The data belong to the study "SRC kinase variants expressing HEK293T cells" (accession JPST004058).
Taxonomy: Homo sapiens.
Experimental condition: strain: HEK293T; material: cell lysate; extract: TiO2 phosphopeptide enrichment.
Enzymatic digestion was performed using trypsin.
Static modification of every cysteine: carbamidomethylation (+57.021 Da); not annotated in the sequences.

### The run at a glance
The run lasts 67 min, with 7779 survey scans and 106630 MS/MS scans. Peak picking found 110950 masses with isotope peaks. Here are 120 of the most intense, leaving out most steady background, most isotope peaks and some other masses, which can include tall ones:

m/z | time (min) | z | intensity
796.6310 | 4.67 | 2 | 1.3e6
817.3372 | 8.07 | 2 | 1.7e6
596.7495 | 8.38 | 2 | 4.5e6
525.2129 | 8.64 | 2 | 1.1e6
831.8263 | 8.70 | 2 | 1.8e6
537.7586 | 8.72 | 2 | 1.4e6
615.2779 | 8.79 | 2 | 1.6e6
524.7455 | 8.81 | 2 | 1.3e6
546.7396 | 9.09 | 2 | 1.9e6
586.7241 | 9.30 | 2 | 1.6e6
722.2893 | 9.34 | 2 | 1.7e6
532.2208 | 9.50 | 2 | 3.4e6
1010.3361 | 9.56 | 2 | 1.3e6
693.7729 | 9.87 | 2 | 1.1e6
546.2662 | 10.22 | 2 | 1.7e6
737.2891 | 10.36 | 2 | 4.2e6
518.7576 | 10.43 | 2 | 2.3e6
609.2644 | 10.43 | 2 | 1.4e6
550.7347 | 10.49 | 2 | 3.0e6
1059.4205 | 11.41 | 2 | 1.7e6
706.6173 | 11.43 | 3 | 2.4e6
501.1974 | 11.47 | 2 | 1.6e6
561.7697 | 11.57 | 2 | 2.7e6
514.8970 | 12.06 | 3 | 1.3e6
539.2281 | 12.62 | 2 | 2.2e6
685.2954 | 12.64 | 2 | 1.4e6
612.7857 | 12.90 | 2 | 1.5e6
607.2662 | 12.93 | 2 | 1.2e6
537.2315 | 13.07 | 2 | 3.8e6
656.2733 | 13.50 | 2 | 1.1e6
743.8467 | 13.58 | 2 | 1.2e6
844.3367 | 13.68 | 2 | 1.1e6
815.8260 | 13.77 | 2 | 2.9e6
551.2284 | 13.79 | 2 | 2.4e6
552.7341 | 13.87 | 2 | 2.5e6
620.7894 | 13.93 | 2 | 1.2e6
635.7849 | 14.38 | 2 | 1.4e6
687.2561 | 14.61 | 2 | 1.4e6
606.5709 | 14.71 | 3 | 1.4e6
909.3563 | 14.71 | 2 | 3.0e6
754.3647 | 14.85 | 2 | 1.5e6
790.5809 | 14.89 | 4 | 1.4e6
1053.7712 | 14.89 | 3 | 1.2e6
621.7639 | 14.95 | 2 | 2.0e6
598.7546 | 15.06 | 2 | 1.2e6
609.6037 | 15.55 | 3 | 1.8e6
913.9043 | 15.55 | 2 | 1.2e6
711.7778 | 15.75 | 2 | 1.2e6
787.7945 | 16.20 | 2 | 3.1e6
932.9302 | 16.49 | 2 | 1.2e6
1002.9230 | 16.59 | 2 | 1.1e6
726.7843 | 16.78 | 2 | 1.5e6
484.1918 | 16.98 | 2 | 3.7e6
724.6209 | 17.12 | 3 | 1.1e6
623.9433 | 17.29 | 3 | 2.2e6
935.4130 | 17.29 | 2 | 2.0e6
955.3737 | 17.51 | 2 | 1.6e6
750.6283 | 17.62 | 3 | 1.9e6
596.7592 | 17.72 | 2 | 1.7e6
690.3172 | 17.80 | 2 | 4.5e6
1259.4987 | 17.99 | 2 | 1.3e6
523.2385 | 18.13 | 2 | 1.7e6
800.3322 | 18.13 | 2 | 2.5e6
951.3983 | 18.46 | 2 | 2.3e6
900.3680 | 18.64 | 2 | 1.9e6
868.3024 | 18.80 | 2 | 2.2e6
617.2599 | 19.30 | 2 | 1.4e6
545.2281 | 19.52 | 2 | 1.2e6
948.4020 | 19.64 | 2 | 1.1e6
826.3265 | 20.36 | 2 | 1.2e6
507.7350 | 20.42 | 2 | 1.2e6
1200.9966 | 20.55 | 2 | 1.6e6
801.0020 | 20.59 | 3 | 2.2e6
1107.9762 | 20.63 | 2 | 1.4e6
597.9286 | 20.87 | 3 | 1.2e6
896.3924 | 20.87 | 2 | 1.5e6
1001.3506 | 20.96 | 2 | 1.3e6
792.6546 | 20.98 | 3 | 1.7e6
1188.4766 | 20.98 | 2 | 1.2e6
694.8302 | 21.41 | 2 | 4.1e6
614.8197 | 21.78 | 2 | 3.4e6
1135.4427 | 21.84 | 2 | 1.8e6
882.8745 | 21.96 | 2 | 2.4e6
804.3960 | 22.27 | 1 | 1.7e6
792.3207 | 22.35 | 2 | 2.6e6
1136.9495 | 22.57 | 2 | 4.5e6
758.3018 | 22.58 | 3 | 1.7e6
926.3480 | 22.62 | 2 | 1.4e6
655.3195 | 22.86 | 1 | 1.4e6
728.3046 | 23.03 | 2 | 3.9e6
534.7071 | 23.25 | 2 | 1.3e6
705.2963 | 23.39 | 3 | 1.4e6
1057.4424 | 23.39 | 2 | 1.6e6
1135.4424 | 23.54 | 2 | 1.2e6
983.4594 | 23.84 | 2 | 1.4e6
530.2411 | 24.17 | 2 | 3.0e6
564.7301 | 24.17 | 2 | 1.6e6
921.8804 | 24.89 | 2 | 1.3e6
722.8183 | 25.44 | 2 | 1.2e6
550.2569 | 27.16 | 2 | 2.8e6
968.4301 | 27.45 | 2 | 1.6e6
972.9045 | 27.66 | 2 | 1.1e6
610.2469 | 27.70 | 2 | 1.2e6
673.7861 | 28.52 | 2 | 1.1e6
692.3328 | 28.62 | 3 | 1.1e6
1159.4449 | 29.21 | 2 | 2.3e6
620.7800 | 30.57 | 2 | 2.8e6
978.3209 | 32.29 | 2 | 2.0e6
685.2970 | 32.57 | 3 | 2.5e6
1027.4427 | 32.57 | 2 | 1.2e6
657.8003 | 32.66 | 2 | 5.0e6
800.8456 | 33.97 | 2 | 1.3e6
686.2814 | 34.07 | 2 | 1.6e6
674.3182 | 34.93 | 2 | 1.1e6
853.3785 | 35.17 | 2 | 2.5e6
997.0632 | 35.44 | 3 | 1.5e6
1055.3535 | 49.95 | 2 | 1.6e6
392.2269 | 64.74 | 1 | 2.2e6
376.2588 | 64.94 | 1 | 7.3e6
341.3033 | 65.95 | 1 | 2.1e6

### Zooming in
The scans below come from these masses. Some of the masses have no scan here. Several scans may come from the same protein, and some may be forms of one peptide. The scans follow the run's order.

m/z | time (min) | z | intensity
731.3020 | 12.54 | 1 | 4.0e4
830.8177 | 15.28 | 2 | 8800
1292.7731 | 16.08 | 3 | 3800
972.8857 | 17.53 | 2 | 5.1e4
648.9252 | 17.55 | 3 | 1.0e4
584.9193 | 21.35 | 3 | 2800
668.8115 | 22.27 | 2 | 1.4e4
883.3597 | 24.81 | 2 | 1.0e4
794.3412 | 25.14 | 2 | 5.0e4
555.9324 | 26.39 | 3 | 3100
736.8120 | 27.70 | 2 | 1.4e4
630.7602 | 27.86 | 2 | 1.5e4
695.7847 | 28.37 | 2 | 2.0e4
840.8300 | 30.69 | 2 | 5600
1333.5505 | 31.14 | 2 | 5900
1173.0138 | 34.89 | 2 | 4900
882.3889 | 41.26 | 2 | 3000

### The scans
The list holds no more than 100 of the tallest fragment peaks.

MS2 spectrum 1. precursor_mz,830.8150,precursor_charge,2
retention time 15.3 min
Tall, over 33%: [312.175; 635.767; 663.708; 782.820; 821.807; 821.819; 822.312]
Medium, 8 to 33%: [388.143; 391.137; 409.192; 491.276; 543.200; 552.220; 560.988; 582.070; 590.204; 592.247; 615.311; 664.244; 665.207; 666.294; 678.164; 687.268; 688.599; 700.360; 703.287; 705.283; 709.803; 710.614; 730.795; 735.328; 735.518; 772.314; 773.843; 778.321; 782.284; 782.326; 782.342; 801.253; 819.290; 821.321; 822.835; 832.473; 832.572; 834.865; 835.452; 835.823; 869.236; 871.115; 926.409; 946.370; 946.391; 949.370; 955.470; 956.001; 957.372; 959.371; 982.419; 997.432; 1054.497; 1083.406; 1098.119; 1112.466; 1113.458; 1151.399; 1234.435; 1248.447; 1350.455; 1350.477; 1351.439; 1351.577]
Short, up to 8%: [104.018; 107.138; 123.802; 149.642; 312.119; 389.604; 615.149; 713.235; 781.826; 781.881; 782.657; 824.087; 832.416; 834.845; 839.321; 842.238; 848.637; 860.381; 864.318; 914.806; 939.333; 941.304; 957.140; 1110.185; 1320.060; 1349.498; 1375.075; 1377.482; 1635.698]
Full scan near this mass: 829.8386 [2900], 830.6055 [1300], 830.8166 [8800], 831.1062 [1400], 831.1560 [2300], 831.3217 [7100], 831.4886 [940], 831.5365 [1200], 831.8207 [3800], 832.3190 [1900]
Best match: Y(+79.97)FSADHCSSVDHR - 85%; YFS(+79.97)ADHCSSVDHR - 10%
The peaks do not settle the modification site.
From: Zinc finger protein 318 (ZNF318, Q5VUA4)
Peaks accounted for (top candidate): 312.175 is y2+, 409.192 is y3-H2O+, 592.247 is y10++, 635.767 is y11++, 781.826 is parent-H3PO4++, 801.253 is b6+, 821.807 is parent-H2O++, 822.312 is parent-NH3++, 860.381 is y7+, 997.432 is y8+, 1112.466 is y9+, 1234.435 is b10+

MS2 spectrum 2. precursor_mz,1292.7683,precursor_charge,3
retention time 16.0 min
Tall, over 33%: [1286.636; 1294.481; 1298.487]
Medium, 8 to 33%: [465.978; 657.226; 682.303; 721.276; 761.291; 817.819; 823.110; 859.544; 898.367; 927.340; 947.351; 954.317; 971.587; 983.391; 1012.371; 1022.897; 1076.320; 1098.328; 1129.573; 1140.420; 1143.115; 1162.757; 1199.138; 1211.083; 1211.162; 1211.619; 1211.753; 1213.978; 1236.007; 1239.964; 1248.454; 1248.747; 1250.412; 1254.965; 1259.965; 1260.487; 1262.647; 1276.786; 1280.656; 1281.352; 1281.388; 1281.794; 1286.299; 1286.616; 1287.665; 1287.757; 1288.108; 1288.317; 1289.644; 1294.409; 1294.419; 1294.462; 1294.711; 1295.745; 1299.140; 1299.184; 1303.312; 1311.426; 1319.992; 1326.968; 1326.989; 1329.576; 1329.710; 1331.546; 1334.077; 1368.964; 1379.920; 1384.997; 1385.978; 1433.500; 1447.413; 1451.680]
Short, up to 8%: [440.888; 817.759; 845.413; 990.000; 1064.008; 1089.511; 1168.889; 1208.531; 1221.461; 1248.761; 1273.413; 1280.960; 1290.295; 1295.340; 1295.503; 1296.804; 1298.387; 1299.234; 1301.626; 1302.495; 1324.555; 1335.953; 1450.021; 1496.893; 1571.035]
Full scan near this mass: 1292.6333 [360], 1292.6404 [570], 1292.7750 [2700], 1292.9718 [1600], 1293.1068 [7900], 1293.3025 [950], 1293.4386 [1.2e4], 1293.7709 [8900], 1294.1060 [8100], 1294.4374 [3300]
Best match: no confident match

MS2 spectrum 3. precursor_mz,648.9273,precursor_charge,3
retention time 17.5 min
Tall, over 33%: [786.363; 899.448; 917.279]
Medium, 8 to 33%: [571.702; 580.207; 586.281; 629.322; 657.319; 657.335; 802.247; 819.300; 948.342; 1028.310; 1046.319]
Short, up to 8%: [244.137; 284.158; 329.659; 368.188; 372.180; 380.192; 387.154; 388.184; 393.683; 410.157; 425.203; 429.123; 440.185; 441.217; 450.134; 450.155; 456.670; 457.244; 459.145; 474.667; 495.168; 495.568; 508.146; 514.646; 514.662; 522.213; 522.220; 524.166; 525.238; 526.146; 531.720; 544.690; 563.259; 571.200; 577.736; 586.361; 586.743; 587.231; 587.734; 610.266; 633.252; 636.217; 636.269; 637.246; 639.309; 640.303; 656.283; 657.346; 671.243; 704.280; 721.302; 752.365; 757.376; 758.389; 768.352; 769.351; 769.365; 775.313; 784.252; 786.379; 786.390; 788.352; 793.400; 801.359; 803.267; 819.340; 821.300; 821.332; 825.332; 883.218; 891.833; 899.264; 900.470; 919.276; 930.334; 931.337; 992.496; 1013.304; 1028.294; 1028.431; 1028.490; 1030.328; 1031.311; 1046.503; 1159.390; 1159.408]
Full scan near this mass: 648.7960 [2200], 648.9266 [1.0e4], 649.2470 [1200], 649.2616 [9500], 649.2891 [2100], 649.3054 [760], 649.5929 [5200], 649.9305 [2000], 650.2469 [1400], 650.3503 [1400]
Best match: KGAAEEAELEDS(+79.97)DDEEK - 90%
From: Tuftelin-interacting protein 11 (TFIP11, Q9UBB9)
Peaks accounted for: 372.180 is internal ELE, 393.683 is b8++, 410.157 is y7-H3PO4++, 441.217 is b9-H2O++, 450.134 is y7-H2O++, 457.244 is b5+, 459.145 is y7++, 474.667 is y8-H3PO4++, 514.662 is y8-H2O++, 563.259 is b11-H2O++, 571.200 is y9-H2O++, 571.702 is y9-NH3++, 580.207 is y9++, 586.281 is b6+, 629.322 is a7+, 636.217 is y10-NH3++, 639.309 is b7-H2O+, 640.303 is b7-NH3+, 657.319 is b7+, 671.243 is y11-H2O++, 704.280 is y6-H3PO4+, 768.352 is b8-H2O+, 784.252 is y6-H2O+, 786.363 is b8+, 802.247 is y6+, 819.300 is y7-H3PO4+, 899.264 is y7-H2O+, 899.448 is b9+, 917.279 is y7+, 948.342 is y8-H3PO4+, 1028.310 is y8-H2O+, 1028.490 is b10+, 1046.319 is y8+, 1159.408 is y9+

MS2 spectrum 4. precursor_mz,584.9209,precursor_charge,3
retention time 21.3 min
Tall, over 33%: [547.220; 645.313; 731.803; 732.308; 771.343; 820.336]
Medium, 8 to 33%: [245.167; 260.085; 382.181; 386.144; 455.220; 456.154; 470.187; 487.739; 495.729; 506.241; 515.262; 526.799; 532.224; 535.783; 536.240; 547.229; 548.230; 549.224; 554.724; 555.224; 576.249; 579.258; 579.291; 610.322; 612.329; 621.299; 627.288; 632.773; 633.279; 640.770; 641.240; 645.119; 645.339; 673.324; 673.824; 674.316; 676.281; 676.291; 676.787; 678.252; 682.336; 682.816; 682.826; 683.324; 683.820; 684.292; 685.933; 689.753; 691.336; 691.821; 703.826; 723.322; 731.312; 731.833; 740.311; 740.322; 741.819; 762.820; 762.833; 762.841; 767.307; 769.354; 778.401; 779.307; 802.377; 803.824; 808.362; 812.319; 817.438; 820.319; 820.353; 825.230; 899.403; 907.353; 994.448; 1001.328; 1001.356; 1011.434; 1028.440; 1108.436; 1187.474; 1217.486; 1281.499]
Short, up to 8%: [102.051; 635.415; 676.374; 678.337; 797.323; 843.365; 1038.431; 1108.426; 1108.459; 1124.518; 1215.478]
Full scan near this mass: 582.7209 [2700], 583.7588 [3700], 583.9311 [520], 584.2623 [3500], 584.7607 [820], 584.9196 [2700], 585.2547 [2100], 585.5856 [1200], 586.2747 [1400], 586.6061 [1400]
Best match: LCQSRPY(+79.97)ETIT(+79.97)PK - 60%; LCQSRPYET(+79.97)IT(+79.97)PK - 35%
The peaks do not settle the modification site.
From: Zinc finger protein 318 (ZNF318, Q5VUA4)
Peaks accounted for (top candidate): 547.229 is y12+++, 554.724 is y8++, 555.224 is y8++ isotope, 621.299 is y5-H2O+, 632.773 is y9++, 633.279 is y9++ isotope, 645.313 is b5+, 676.291 is y10++, 676.787 is y10++ isotope, 691.336 is y11-H3PO4++, 731.312 is y11-H2O++, 731.803 is y11-NH3++, 732.308 is y11-NH3++ isotope, 740.322 is y11++, 771.343 is y12-H3PO4++, 803.824 is b12++, 820.336 is y12++, 1108.436 is y8+, 1215.478 is b9+

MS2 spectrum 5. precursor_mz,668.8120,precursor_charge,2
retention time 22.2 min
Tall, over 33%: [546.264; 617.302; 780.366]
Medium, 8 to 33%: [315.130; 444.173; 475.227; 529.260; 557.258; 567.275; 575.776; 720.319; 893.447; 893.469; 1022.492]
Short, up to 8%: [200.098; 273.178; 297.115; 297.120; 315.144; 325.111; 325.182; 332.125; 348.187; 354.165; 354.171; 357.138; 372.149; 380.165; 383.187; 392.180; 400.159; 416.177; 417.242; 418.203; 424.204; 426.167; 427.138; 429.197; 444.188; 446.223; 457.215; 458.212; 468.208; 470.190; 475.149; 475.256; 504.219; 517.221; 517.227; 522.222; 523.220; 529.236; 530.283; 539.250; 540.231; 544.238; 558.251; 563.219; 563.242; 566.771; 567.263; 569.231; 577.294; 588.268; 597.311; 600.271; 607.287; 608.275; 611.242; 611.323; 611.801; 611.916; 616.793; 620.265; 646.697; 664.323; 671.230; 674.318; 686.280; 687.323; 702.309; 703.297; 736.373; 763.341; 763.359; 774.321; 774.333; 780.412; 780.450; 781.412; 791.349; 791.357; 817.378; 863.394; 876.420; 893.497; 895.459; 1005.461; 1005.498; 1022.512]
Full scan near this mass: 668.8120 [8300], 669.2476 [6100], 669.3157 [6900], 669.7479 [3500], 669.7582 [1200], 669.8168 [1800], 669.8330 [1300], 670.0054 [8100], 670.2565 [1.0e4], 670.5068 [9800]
Best match: DAQELYAAGENR - 99%
From: Annexin A11 (ANXA11, P50995)
Peaks accounted for: 297.120 is b3-H2O+, 315.130 is b3+, 372.149 is internal AGEN, 416.177 is a4+, 418.203 is y3+, 426.167 is b4-H2O+, 444.173 is b4+, 457.215 is y4-H2O+, 475.227 is y4+, 529.236 is y5-NH3+, 529.260 is a5+, 539.250 is b5-H2O+, 540.231 is b5-NH3+, 546.264 is y5+, 557.258 is b5+, 566.771 is y10-H2O++, 567.263 is y10-NH3++, 567.275 is y10-H2O++ isotope, 575.776 is y10++, 600.271 is y6-NH3+, 617.302 is y6+, 702.309 is b6-H2O+, 703.297 is b6-NH3+, 720.319 is b6+, 763.341 is y7-NH3+, 763.359 is a7+, 774.333 is b7-NH3+, 780.366 is y7+, 791.357 is b7+, 876.420 is y8-NH3+, 893.447 is y8+, 1005.461 is y9-NH3+, 1022.492 is y9+

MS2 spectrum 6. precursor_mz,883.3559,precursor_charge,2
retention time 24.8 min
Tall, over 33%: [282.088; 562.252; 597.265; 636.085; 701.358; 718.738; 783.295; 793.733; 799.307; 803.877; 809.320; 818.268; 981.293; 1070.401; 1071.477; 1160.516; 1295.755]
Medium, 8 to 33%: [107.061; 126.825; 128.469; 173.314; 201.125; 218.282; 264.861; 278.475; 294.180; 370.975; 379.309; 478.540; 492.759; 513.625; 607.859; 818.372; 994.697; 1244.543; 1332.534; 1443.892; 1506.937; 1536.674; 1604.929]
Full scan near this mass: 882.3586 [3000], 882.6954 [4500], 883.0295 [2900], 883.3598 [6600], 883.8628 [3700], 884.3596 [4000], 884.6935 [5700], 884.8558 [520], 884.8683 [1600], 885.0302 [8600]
Best match: SLY(+79.97)HDISGDTSGDYR - 60%
From: Annexin A11 (ANXA11, P50995), if the peptide is right
Peaks accounted for: 201.125 is b2+, 597.265 is y5+, 783.295 is y13++, 809.320 is b6+

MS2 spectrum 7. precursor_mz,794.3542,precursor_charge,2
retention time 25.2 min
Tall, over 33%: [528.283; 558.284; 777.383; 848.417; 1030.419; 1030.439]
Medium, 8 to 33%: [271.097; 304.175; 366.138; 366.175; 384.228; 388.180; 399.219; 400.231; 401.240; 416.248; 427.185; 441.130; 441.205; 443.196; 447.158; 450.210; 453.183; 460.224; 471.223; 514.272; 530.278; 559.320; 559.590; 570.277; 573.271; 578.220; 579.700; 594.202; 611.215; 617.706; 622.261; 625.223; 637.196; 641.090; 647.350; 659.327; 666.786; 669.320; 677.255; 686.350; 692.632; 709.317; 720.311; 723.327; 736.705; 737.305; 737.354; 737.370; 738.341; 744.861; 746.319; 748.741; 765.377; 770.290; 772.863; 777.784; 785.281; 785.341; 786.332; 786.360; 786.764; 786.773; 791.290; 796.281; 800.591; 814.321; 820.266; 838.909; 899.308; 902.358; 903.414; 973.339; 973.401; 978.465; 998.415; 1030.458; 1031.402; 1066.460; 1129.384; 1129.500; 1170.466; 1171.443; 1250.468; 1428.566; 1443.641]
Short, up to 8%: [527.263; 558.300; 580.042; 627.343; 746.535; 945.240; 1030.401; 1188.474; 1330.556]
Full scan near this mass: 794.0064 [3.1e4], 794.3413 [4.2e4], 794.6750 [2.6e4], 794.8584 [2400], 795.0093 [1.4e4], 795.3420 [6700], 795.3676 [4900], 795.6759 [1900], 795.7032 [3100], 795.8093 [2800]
Best match: AVSSNVGAY(+79.97)MQPGAR - 99%
From: Tuftelin-interacting protein 11 (TFIP11, Q9UBB9)
Peaks accounted for: 388.180 is internal VSSN, 400.231 is y4+, 441.205 is b5-H2O+, 528.283 is y5+, 558.284 is b6+, 622.261 is y11++, 659.327 is y6+, 669.320 is b8-NH3+, 686.350 is b8+, 785.341 is parent-H2O++, 902.358 is y7+, 973.401 is y8+, 1030.419 is y9+, 1129.500 is y10+, 1170.466 is b11-H2O+, 1171.443 is b11-NH3+, 1188.474 is b11+, 1330.556 is y12+

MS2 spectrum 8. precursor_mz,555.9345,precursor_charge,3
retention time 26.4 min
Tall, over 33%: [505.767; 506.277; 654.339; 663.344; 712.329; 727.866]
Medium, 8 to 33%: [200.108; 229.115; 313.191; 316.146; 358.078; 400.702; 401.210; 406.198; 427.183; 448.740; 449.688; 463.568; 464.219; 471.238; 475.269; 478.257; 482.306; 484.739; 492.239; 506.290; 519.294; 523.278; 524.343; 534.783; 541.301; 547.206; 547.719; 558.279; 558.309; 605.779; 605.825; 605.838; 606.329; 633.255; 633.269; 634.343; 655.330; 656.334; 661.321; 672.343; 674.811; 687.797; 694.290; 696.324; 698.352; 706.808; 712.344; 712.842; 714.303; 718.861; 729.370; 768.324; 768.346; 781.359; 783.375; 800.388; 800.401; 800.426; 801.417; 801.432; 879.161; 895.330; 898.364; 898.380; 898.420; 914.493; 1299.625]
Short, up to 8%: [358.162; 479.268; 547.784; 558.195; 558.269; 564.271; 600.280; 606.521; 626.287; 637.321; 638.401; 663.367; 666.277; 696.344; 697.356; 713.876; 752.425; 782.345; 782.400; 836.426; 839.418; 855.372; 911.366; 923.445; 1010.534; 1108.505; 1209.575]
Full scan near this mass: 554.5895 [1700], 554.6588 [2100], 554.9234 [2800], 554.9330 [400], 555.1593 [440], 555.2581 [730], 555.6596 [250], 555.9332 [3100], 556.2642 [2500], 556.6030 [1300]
Best match: IEDVTPIPS(+79.97)DSTRR - 60%; IEDVTPIPSDS(+79.97)TRR - 25%; IEDVTPIPSDST(+79.97)RR - 15%
The peaks do not settle the modification site.
From: Small ribosomal subunit protein uS11 (RPS14, P62263)
Peaks accounted for (top candidate): 358.162 is b3+, 400.702 is y7-H3PO4++, 449.688 is y7++, 505.767 is y9-H3PO4++, 519.294 is y4+, 523.278 is parent-H3PO4+++, 558.279 is b5+, 605.825 is y11-H3PO4++, 606.329 is y11-H3PO4++ isotope, 637.321 is b6-H2O+, 655.330 is b6+, 663.344 is y12-H3PO4++, 697.356 is b13-H3PO4++, 712.329 is y12++, 727.866 is y13-H3PO4++, 768.346 is y13-NH3++, 800.401 is y7-H3PO4+, 898.380 is y7+, 1010.534 is y9-H3PO4+, 1108.505 is y9+, 1209.575 is y10+

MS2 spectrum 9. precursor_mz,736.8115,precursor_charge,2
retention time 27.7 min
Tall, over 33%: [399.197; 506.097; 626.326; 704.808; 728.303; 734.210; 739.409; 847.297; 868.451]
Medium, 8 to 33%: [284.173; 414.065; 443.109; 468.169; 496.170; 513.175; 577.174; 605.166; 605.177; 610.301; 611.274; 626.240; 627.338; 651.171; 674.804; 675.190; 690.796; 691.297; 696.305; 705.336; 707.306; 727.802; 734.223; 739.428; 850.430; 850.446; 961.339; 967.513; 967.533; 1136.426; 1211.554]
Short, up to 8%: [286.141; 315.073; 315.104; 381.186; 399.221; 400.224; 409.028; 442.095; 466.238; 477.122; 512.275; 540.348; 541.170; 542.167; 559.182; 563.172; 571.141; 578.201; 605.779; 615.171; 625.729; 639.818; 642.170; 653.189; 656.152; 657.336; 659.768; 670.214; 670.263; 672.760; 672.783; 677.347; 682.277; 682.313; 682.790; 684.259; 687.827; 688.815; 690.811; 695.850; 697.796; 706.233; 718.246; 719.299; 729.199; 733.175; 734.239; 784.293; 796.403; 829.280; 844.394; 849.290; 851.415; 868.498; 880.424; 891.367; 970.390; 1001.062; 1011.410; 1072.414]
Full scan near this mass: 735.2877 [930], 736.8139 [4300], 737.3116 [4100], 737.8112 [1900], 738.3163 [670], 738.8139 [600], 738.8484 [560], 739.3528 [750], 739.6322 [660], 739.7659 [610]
Best match: M(+15.99)DY(+79.97)VEINIDHK - 99%
From: Vigilin (HDLBP, Q00341)
Peaks accounted for: 284.173 is y2+, 381.186 is y3-H2O+, 399.197 is y3+, 506.097 is b3+, 512.275 is y4+, 541.170 is b4-CH4SO+, 577.174 is a4+, 605.166 is b4+, 605.779 is y9++, 626.326 is y5+, 670.214 is b5-CH4SO+, 687.827 is parent-H3PO4++, 704.808 is parent-CH4SO++, 727.802 is parent-H2O++, 728.303 is parent-NH3++, 734.210 is b5+, 739.409 is y6+, 829.280 is b6-H2O+, 847.297 is b6+, 850.446 is y7-H2O+, 851.415 is y7-NH3+, 868.451 is y7+, 961.339 is b7+, 967.513 is y8+

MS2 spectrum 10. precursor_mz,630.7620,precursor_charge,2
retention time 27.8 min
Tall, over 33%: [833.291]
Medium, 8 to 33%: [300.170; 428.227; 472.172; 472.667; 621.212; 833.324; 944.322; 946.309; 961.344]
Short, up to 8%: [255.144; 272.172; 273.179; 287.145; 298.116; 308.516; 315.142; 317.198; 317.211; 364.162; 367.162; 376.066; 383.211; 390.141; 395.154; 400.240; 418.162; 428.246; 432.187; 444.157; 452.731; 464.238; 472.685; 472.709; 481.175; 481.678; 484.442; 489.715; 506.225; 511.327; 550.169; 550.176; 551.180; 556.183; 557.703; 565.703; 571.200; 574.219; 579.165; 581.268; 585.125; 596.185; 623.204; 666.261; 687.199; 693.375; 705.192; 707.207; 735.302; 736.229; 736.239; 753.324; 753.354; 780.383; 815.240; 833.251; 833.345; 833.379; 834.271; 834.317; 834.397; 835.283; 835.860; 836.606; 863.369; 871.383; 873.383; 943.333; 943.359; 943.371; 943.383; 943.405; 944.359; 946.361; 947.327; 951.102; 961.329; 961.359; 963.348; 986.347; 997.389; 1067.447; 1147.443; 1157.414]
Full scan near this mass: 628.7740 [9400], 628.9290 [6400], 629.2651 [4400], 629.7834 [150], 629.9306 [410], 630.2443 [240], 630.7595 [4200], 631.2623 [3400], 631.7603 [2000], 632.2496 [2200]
Best match: LWQPDACY(+79.97)K - 99%
From: Anillin (ANLN, Q9NQW6)
Peaks accounted for: 272.172 is a2+, 300.170 is b2+, 390.141 is y2+, 400.240 is a3+, 428.227 is b3+, 444.157 is internal PDAC, 472.172 is y7-H2O++, 472.667 is y7-NH3++, 481.175 is y7++, 481.678 is y7++ isotope, 550.176 is y3+, 565.703 is y8-NH3++, 574.219 is y8++, 621.212 is y4+, 736.239 is y5+, 833.291 is y6+, 871.383 is b7+, 943.333 is y7-H2O+, 944.322 is y7-NH3+, 961.344 is y7+, 1147.443 is y8+

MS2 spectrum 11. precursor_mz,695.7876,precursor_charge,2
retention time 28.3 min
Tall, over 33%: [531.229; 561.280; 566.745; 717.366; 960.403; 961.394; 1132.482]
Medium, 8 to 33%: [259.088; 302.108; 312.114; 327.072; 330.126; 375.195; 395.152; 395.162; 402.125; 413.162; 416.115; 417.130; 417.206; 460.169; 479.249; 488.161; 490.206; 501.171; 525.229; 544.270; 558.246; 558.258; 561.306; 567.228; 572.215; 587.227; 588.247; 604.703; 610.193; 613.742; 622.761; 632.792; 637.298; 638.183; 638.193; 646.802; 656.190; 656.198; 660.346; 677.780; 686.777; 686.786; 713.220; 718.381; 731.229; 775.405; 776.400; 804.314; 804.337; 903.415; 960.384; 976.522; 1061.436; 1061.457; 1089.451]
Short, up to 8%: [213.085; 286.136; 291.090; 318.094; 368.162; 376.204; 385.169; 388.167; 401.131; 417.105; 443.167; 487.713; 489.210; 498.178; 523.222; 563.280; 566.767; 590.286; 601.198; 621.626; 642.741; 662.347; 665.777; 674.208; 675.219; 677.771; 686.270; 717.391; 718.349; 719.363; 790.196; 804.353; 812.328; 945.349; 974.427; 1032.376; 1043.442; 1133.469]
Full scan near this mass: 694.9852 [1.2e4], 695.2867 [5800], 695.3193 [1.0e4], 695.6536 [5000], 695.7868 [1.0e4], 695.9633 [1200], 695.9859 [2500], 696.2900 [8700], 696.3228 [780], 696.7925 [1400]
Best match: EEATY(+79.97)GVWAER - 99%
From: Tuftelin-interacting protein 11 (TFIP11, Q9UBB9)
Peaks accounted for: 259.088 is b2+, 312.114 is b3-H2O+, 330.126 is b3+, 375.195 is y3+, 413.162 is b4-H2O+, 501.171 is internal TY(+79.97)GV, 531.229 is y8++, 561.280 is y4+, 566.745 is y9++, 622.761 is y10-NH3++, 646.802 is parent-H3PO4++, 656.198 is b5-H2O+, 660.346 is y5+, 674.208 is b5+, 686.786 is parent-H2O++, 713.220 is b6-H2O+, 717.366 is y6+, 731.229 is b6+, 960.403 is y7+, 1043.442 is y8-H2O+, 1061.436 is y8+, 1132.482 is y9+

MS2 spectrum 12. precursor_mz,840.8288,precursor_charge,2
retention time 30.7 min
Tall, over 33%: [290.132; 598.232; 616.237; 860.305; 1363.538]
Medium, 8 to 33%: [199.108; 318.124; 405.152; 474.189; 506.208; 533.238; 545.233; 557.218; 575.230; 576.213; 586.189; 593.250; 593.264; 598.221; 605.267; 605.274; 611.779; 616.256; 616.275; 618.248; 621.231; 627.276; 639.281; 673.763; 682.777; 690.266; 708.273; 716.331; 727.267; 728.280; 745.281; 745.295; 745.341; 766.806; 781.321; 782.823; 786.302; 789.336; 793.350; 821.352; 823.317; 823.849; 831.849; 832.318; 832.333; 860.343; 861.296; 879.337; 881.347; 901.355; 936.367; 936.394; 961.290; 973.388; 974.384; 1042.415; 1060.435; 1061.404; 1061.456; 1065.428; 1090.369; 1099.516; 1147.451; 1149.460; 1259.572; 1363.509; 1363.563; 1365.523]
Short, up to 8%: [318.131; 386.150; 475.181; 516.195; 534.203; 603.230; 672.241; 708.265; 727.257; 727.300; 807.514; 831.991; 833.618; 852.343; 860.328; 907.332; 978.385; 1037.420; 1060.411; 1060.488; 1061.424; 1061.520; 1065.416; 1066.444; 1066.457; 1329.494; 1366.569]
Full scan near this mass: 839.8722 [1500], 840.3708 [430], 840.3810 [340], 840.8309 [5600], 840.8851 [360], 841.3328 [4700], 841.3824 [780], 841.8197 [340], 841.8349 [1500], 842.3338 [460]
Best match: MWSESSLDEPY(+79.97)EK - 99%
From: FERM domain-containing protein 4A (FRMD4A, Q9P2Q2)
Peaks accounted for: 290.132 is a2+, 318.124 is b2+, 405.152 is b3+, 506.208 is a4+, 516.195 is b4-H2O+, 534.203 is b4+, 598.232 is y4-H2O+, 603.230 is b5-H2O+, 616.237 is y4+, 621.231 is b5+, 673.763 is y11-NH3++, 690.266 is b6-H2O+, 708.265 is b6+, 727.267 is y5-H2O+, 745.281 is y5+, 766.806 is y12-NH3++, 793.350 is a7+, 821.352 is b7+, 832.318 is parent-NH3++, 860.305 is y6+, 936.367 is b8+, 973.388 is y7+, 974.384 is y7+ isotope, 1037.420 is a9+, 1042.415 is y8-H2O+, 1060.435 is y8+, 1065.416 is b9+, 1147.451 is y9+, 1363.538 is y11+

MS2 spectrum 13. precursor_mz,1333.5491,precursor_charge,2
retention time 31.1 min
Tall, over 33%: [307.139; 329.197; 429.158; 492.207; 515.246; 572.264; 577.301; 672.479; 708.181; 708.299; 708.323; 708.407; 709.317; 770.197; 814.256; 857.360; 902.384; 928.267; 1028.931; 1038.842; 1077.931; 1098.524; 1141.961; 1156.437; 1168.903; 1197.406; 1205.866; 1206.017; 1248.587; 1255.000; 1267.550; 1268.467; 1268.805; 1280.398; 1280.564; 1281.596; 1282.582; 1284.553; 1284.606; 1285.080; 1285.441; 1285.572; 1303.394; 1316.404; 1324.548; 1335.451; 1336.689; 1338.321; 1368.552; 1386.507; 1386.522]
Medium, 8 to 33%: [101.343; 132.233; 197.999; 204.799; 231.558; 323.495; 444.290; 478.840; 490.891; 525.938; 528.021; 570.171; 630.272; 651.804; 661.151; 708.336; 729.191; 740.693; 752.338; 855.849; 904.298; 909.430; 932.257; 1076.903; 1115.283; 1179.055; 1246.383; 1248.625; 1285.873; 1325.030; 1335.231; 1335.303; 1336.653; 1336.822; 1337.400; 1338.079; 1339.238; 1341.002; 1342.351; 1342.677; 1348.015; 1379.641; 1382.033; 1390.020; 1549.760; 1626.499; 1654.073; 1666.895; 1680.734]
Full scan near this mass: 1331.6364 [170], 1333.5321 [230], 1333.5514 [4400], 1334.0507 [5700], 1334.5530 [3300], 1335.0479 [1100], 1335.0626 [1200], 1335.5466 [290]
Best match: ASNLEGESNSSET(+79.97)PSTSTVWGGTCK - 30%; ASNLEGESNSSETPSTS(+79.97)TVWGGTCK - 20%; ASNLEGESNSS(+79.97)ETPSTSTVWGGTCK - 15%; ASNLEGESNSSETPSTST(+79.97)VWGGTCK - 10%
The peaks do not settle the modification site.
From: S1 RNA-binding domain-containing protein 1 (SRBD1, Q8N5C6), if the peptide is right
Peaks accounted for (top candidate): 307.139 is y2+, 515.246 is b5+, 572.264 is b6+, 708.323 is y6+, 902.384 is b9+, 1284.553 is parent-H3PO4++, 1324.548 is parent-H2O++, 1325.030 is parent-NH3++, 1386.507 is b13+

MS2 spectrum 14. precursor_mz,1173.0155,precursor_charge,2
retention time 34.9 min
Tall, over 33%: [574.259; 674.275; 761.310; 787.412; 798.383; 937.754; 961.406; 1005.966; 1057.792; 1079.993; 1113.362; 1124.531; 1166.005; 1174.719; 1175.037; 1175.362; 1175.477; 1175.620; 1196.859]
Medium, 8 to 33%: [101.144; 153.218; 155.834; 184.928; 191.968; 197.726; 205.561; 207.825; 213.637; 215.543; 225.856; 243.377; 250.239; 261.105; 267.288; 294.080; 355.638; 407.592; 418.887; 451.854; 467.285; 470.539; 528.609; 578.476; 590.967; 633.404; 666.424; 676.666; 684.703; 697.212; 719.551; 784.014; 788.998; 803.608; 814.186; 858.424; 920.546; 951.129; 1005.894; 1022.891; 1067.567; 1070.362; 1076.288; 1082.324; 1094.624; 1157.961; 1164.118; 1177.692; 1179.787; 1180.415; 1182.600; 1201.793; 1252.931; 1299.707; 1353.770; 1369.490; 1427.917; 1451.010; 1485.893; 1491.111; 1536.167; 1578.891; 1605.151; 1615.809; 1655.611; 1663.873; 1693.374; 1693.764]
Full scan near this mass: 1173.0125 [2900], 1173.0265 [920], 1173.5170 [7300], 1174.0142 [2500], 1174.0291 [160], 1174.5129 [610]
Best match: ADRDESSPY(+79.97)AAMLAAQDVAQR - 50%; ADRDESS(+79.97)PYAAMLAAQDVAQR - 5%
The peaks do not settle the modification site.
From: Small ribosomal subunit protein uS11 (RPS14, P62263), if the peptide is right
Peaks accounted for (top candidate): 674.275 is b6+, 761.310 is b7+, 787.412 is y7+, 1079.993 is y19++

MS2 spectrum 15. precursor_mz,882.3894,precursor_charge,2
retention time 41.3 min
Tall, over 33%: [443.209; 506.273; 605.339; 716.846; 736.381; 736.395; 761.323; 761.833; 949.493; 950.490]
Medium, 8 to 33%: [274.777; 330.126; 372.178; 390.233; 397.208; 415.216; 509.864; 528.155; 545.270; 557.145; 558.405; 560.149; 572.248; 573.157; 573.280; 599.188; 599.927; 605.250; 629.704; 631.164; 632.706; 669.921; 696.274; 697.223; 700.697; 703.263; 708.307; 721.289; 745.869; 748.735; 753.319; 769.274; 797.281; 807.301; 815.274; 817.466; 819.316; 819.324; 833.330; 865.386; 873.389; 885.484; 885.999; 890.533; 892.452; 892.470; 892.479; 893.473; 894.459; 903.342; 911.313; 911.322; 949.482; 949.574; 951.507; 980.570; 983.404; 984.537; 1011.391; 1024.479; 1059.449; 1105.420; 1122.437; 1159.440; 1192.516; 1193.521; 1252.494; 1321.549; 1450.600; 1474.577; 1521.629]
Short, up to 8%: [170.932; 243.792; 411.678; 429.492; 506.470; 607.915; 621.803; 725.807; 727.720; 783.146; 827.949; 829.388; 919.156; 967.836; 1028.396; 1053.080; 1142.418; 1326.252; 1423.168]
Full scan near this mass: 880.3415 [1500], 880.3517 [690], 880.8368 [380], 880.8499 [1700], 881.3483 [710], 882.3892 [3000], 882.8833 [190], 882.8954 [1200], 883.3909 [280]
Best match: EIAEEY(+79.97)GGVMVSFPR - 99%
From: Vigilin (HDLBP, Q00341)
Peaks accounted for: 330.126 is internal AEE, 415.216 is a4+, 443.209 is b4+, 506.273 is y4+, 572.248 is b5+, 573.157 is internal AEEY(+79.97), 605.339 is y5+, 725.807 is y12++, 736.381 is y6+, 761.323 is y13++, 797.281 is b6-H2O+, 815.274 is b6+, 873.389 is parent-H2O++, 892.470 is y8+, 893.473 is y8+ isotope, 911.322 is b8-H2O+, 949.493 is y9+, 1028.396 is b9+, 1159.440 is b10+, 1192.516 is y10+, 1193.521 is y10+ isotope, 1321.549 is y11+, 1450.600 is y12+, 1474.577 is b13-H2O+, 1521.629 is y13+

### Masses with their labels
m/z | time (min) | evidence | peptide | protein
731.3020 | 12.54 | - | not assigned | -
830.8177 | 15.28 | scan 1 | Y(+79.97)FSADHCSSVDHR (site uncertain) | ZNF318
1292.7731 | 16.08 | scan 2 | not assigned | -
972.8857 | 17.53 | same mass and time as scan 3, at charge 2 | KGAAEEAELEDS(+79.97)DDEEK | TFIP11
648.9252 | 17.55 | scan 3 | KGAAEEAELEDS(+79.97)DDEEK | TFIP11
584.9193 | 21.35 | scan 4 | LCQSRPY(+79.97)ETIT(+79.97)PK (site uncertain) | ZNF318
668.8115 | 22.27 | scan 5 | DAQELYAAGENR | ANXA11
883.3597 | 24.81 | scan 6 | SLY(+79.97)HDISGDTSGDYR (uncertain) | ANXA11, if the peptide is right
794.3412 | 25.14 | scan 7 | AVSSNVGAY(+79.97)MQPGAR | TFIP11
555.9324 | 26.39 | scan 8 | IEDVTPIPS(+79.97)DSTRR (site uncertain) | RPS14
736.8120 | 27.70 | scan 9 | M(+15.99)DY(+79.97)VEINIDHK | HDLBP
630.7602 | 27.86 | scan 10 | LWQPDACY(+79.97)K | ANLN
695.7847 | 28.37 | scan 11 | EEATY(+79.97)GVWAER | TFIP11
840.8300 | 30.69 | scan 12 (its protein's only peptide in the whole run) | MWSESSLDEPY(+79.97)EK | FRMD4A (rests on one peptide)
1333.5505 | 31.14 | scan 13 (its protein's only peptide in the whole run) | ASNLEGESNSSET(+79.97)PSTSTVWGGTCK (only a guess) | SRBD1, if the peptide is right (rests on one peptide)
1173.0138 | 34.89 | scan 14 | ADRDESSPY(+79.97)AAMLAAQDVAQR (uncertain) | RPS14, if the peptide is right
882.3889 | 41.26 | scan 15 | EIAEEY(+79.97)GGVMVSFPR | HDLBP

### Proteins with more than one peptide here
- Scans 1 and 4: 2 peptides of Zinc finger protein 318 (ZNF318, Q5VUA4). These scans cover residues 639-651 and 1680-1692 of its 2279 residues.
- Scans 3, 7 and 11: 3 peptides of Tuftelin-interacting protein 11 (TFIP11, Q9UBB9). These scans cover residues 47-57, 87-103 and 714-728 of its 837 residues.
- Scans 9 and 15: 2 peptides of Vigilin (HDLBP, Q00341). These scans cover residues 435-445 and 825-839 of its 1268 residues.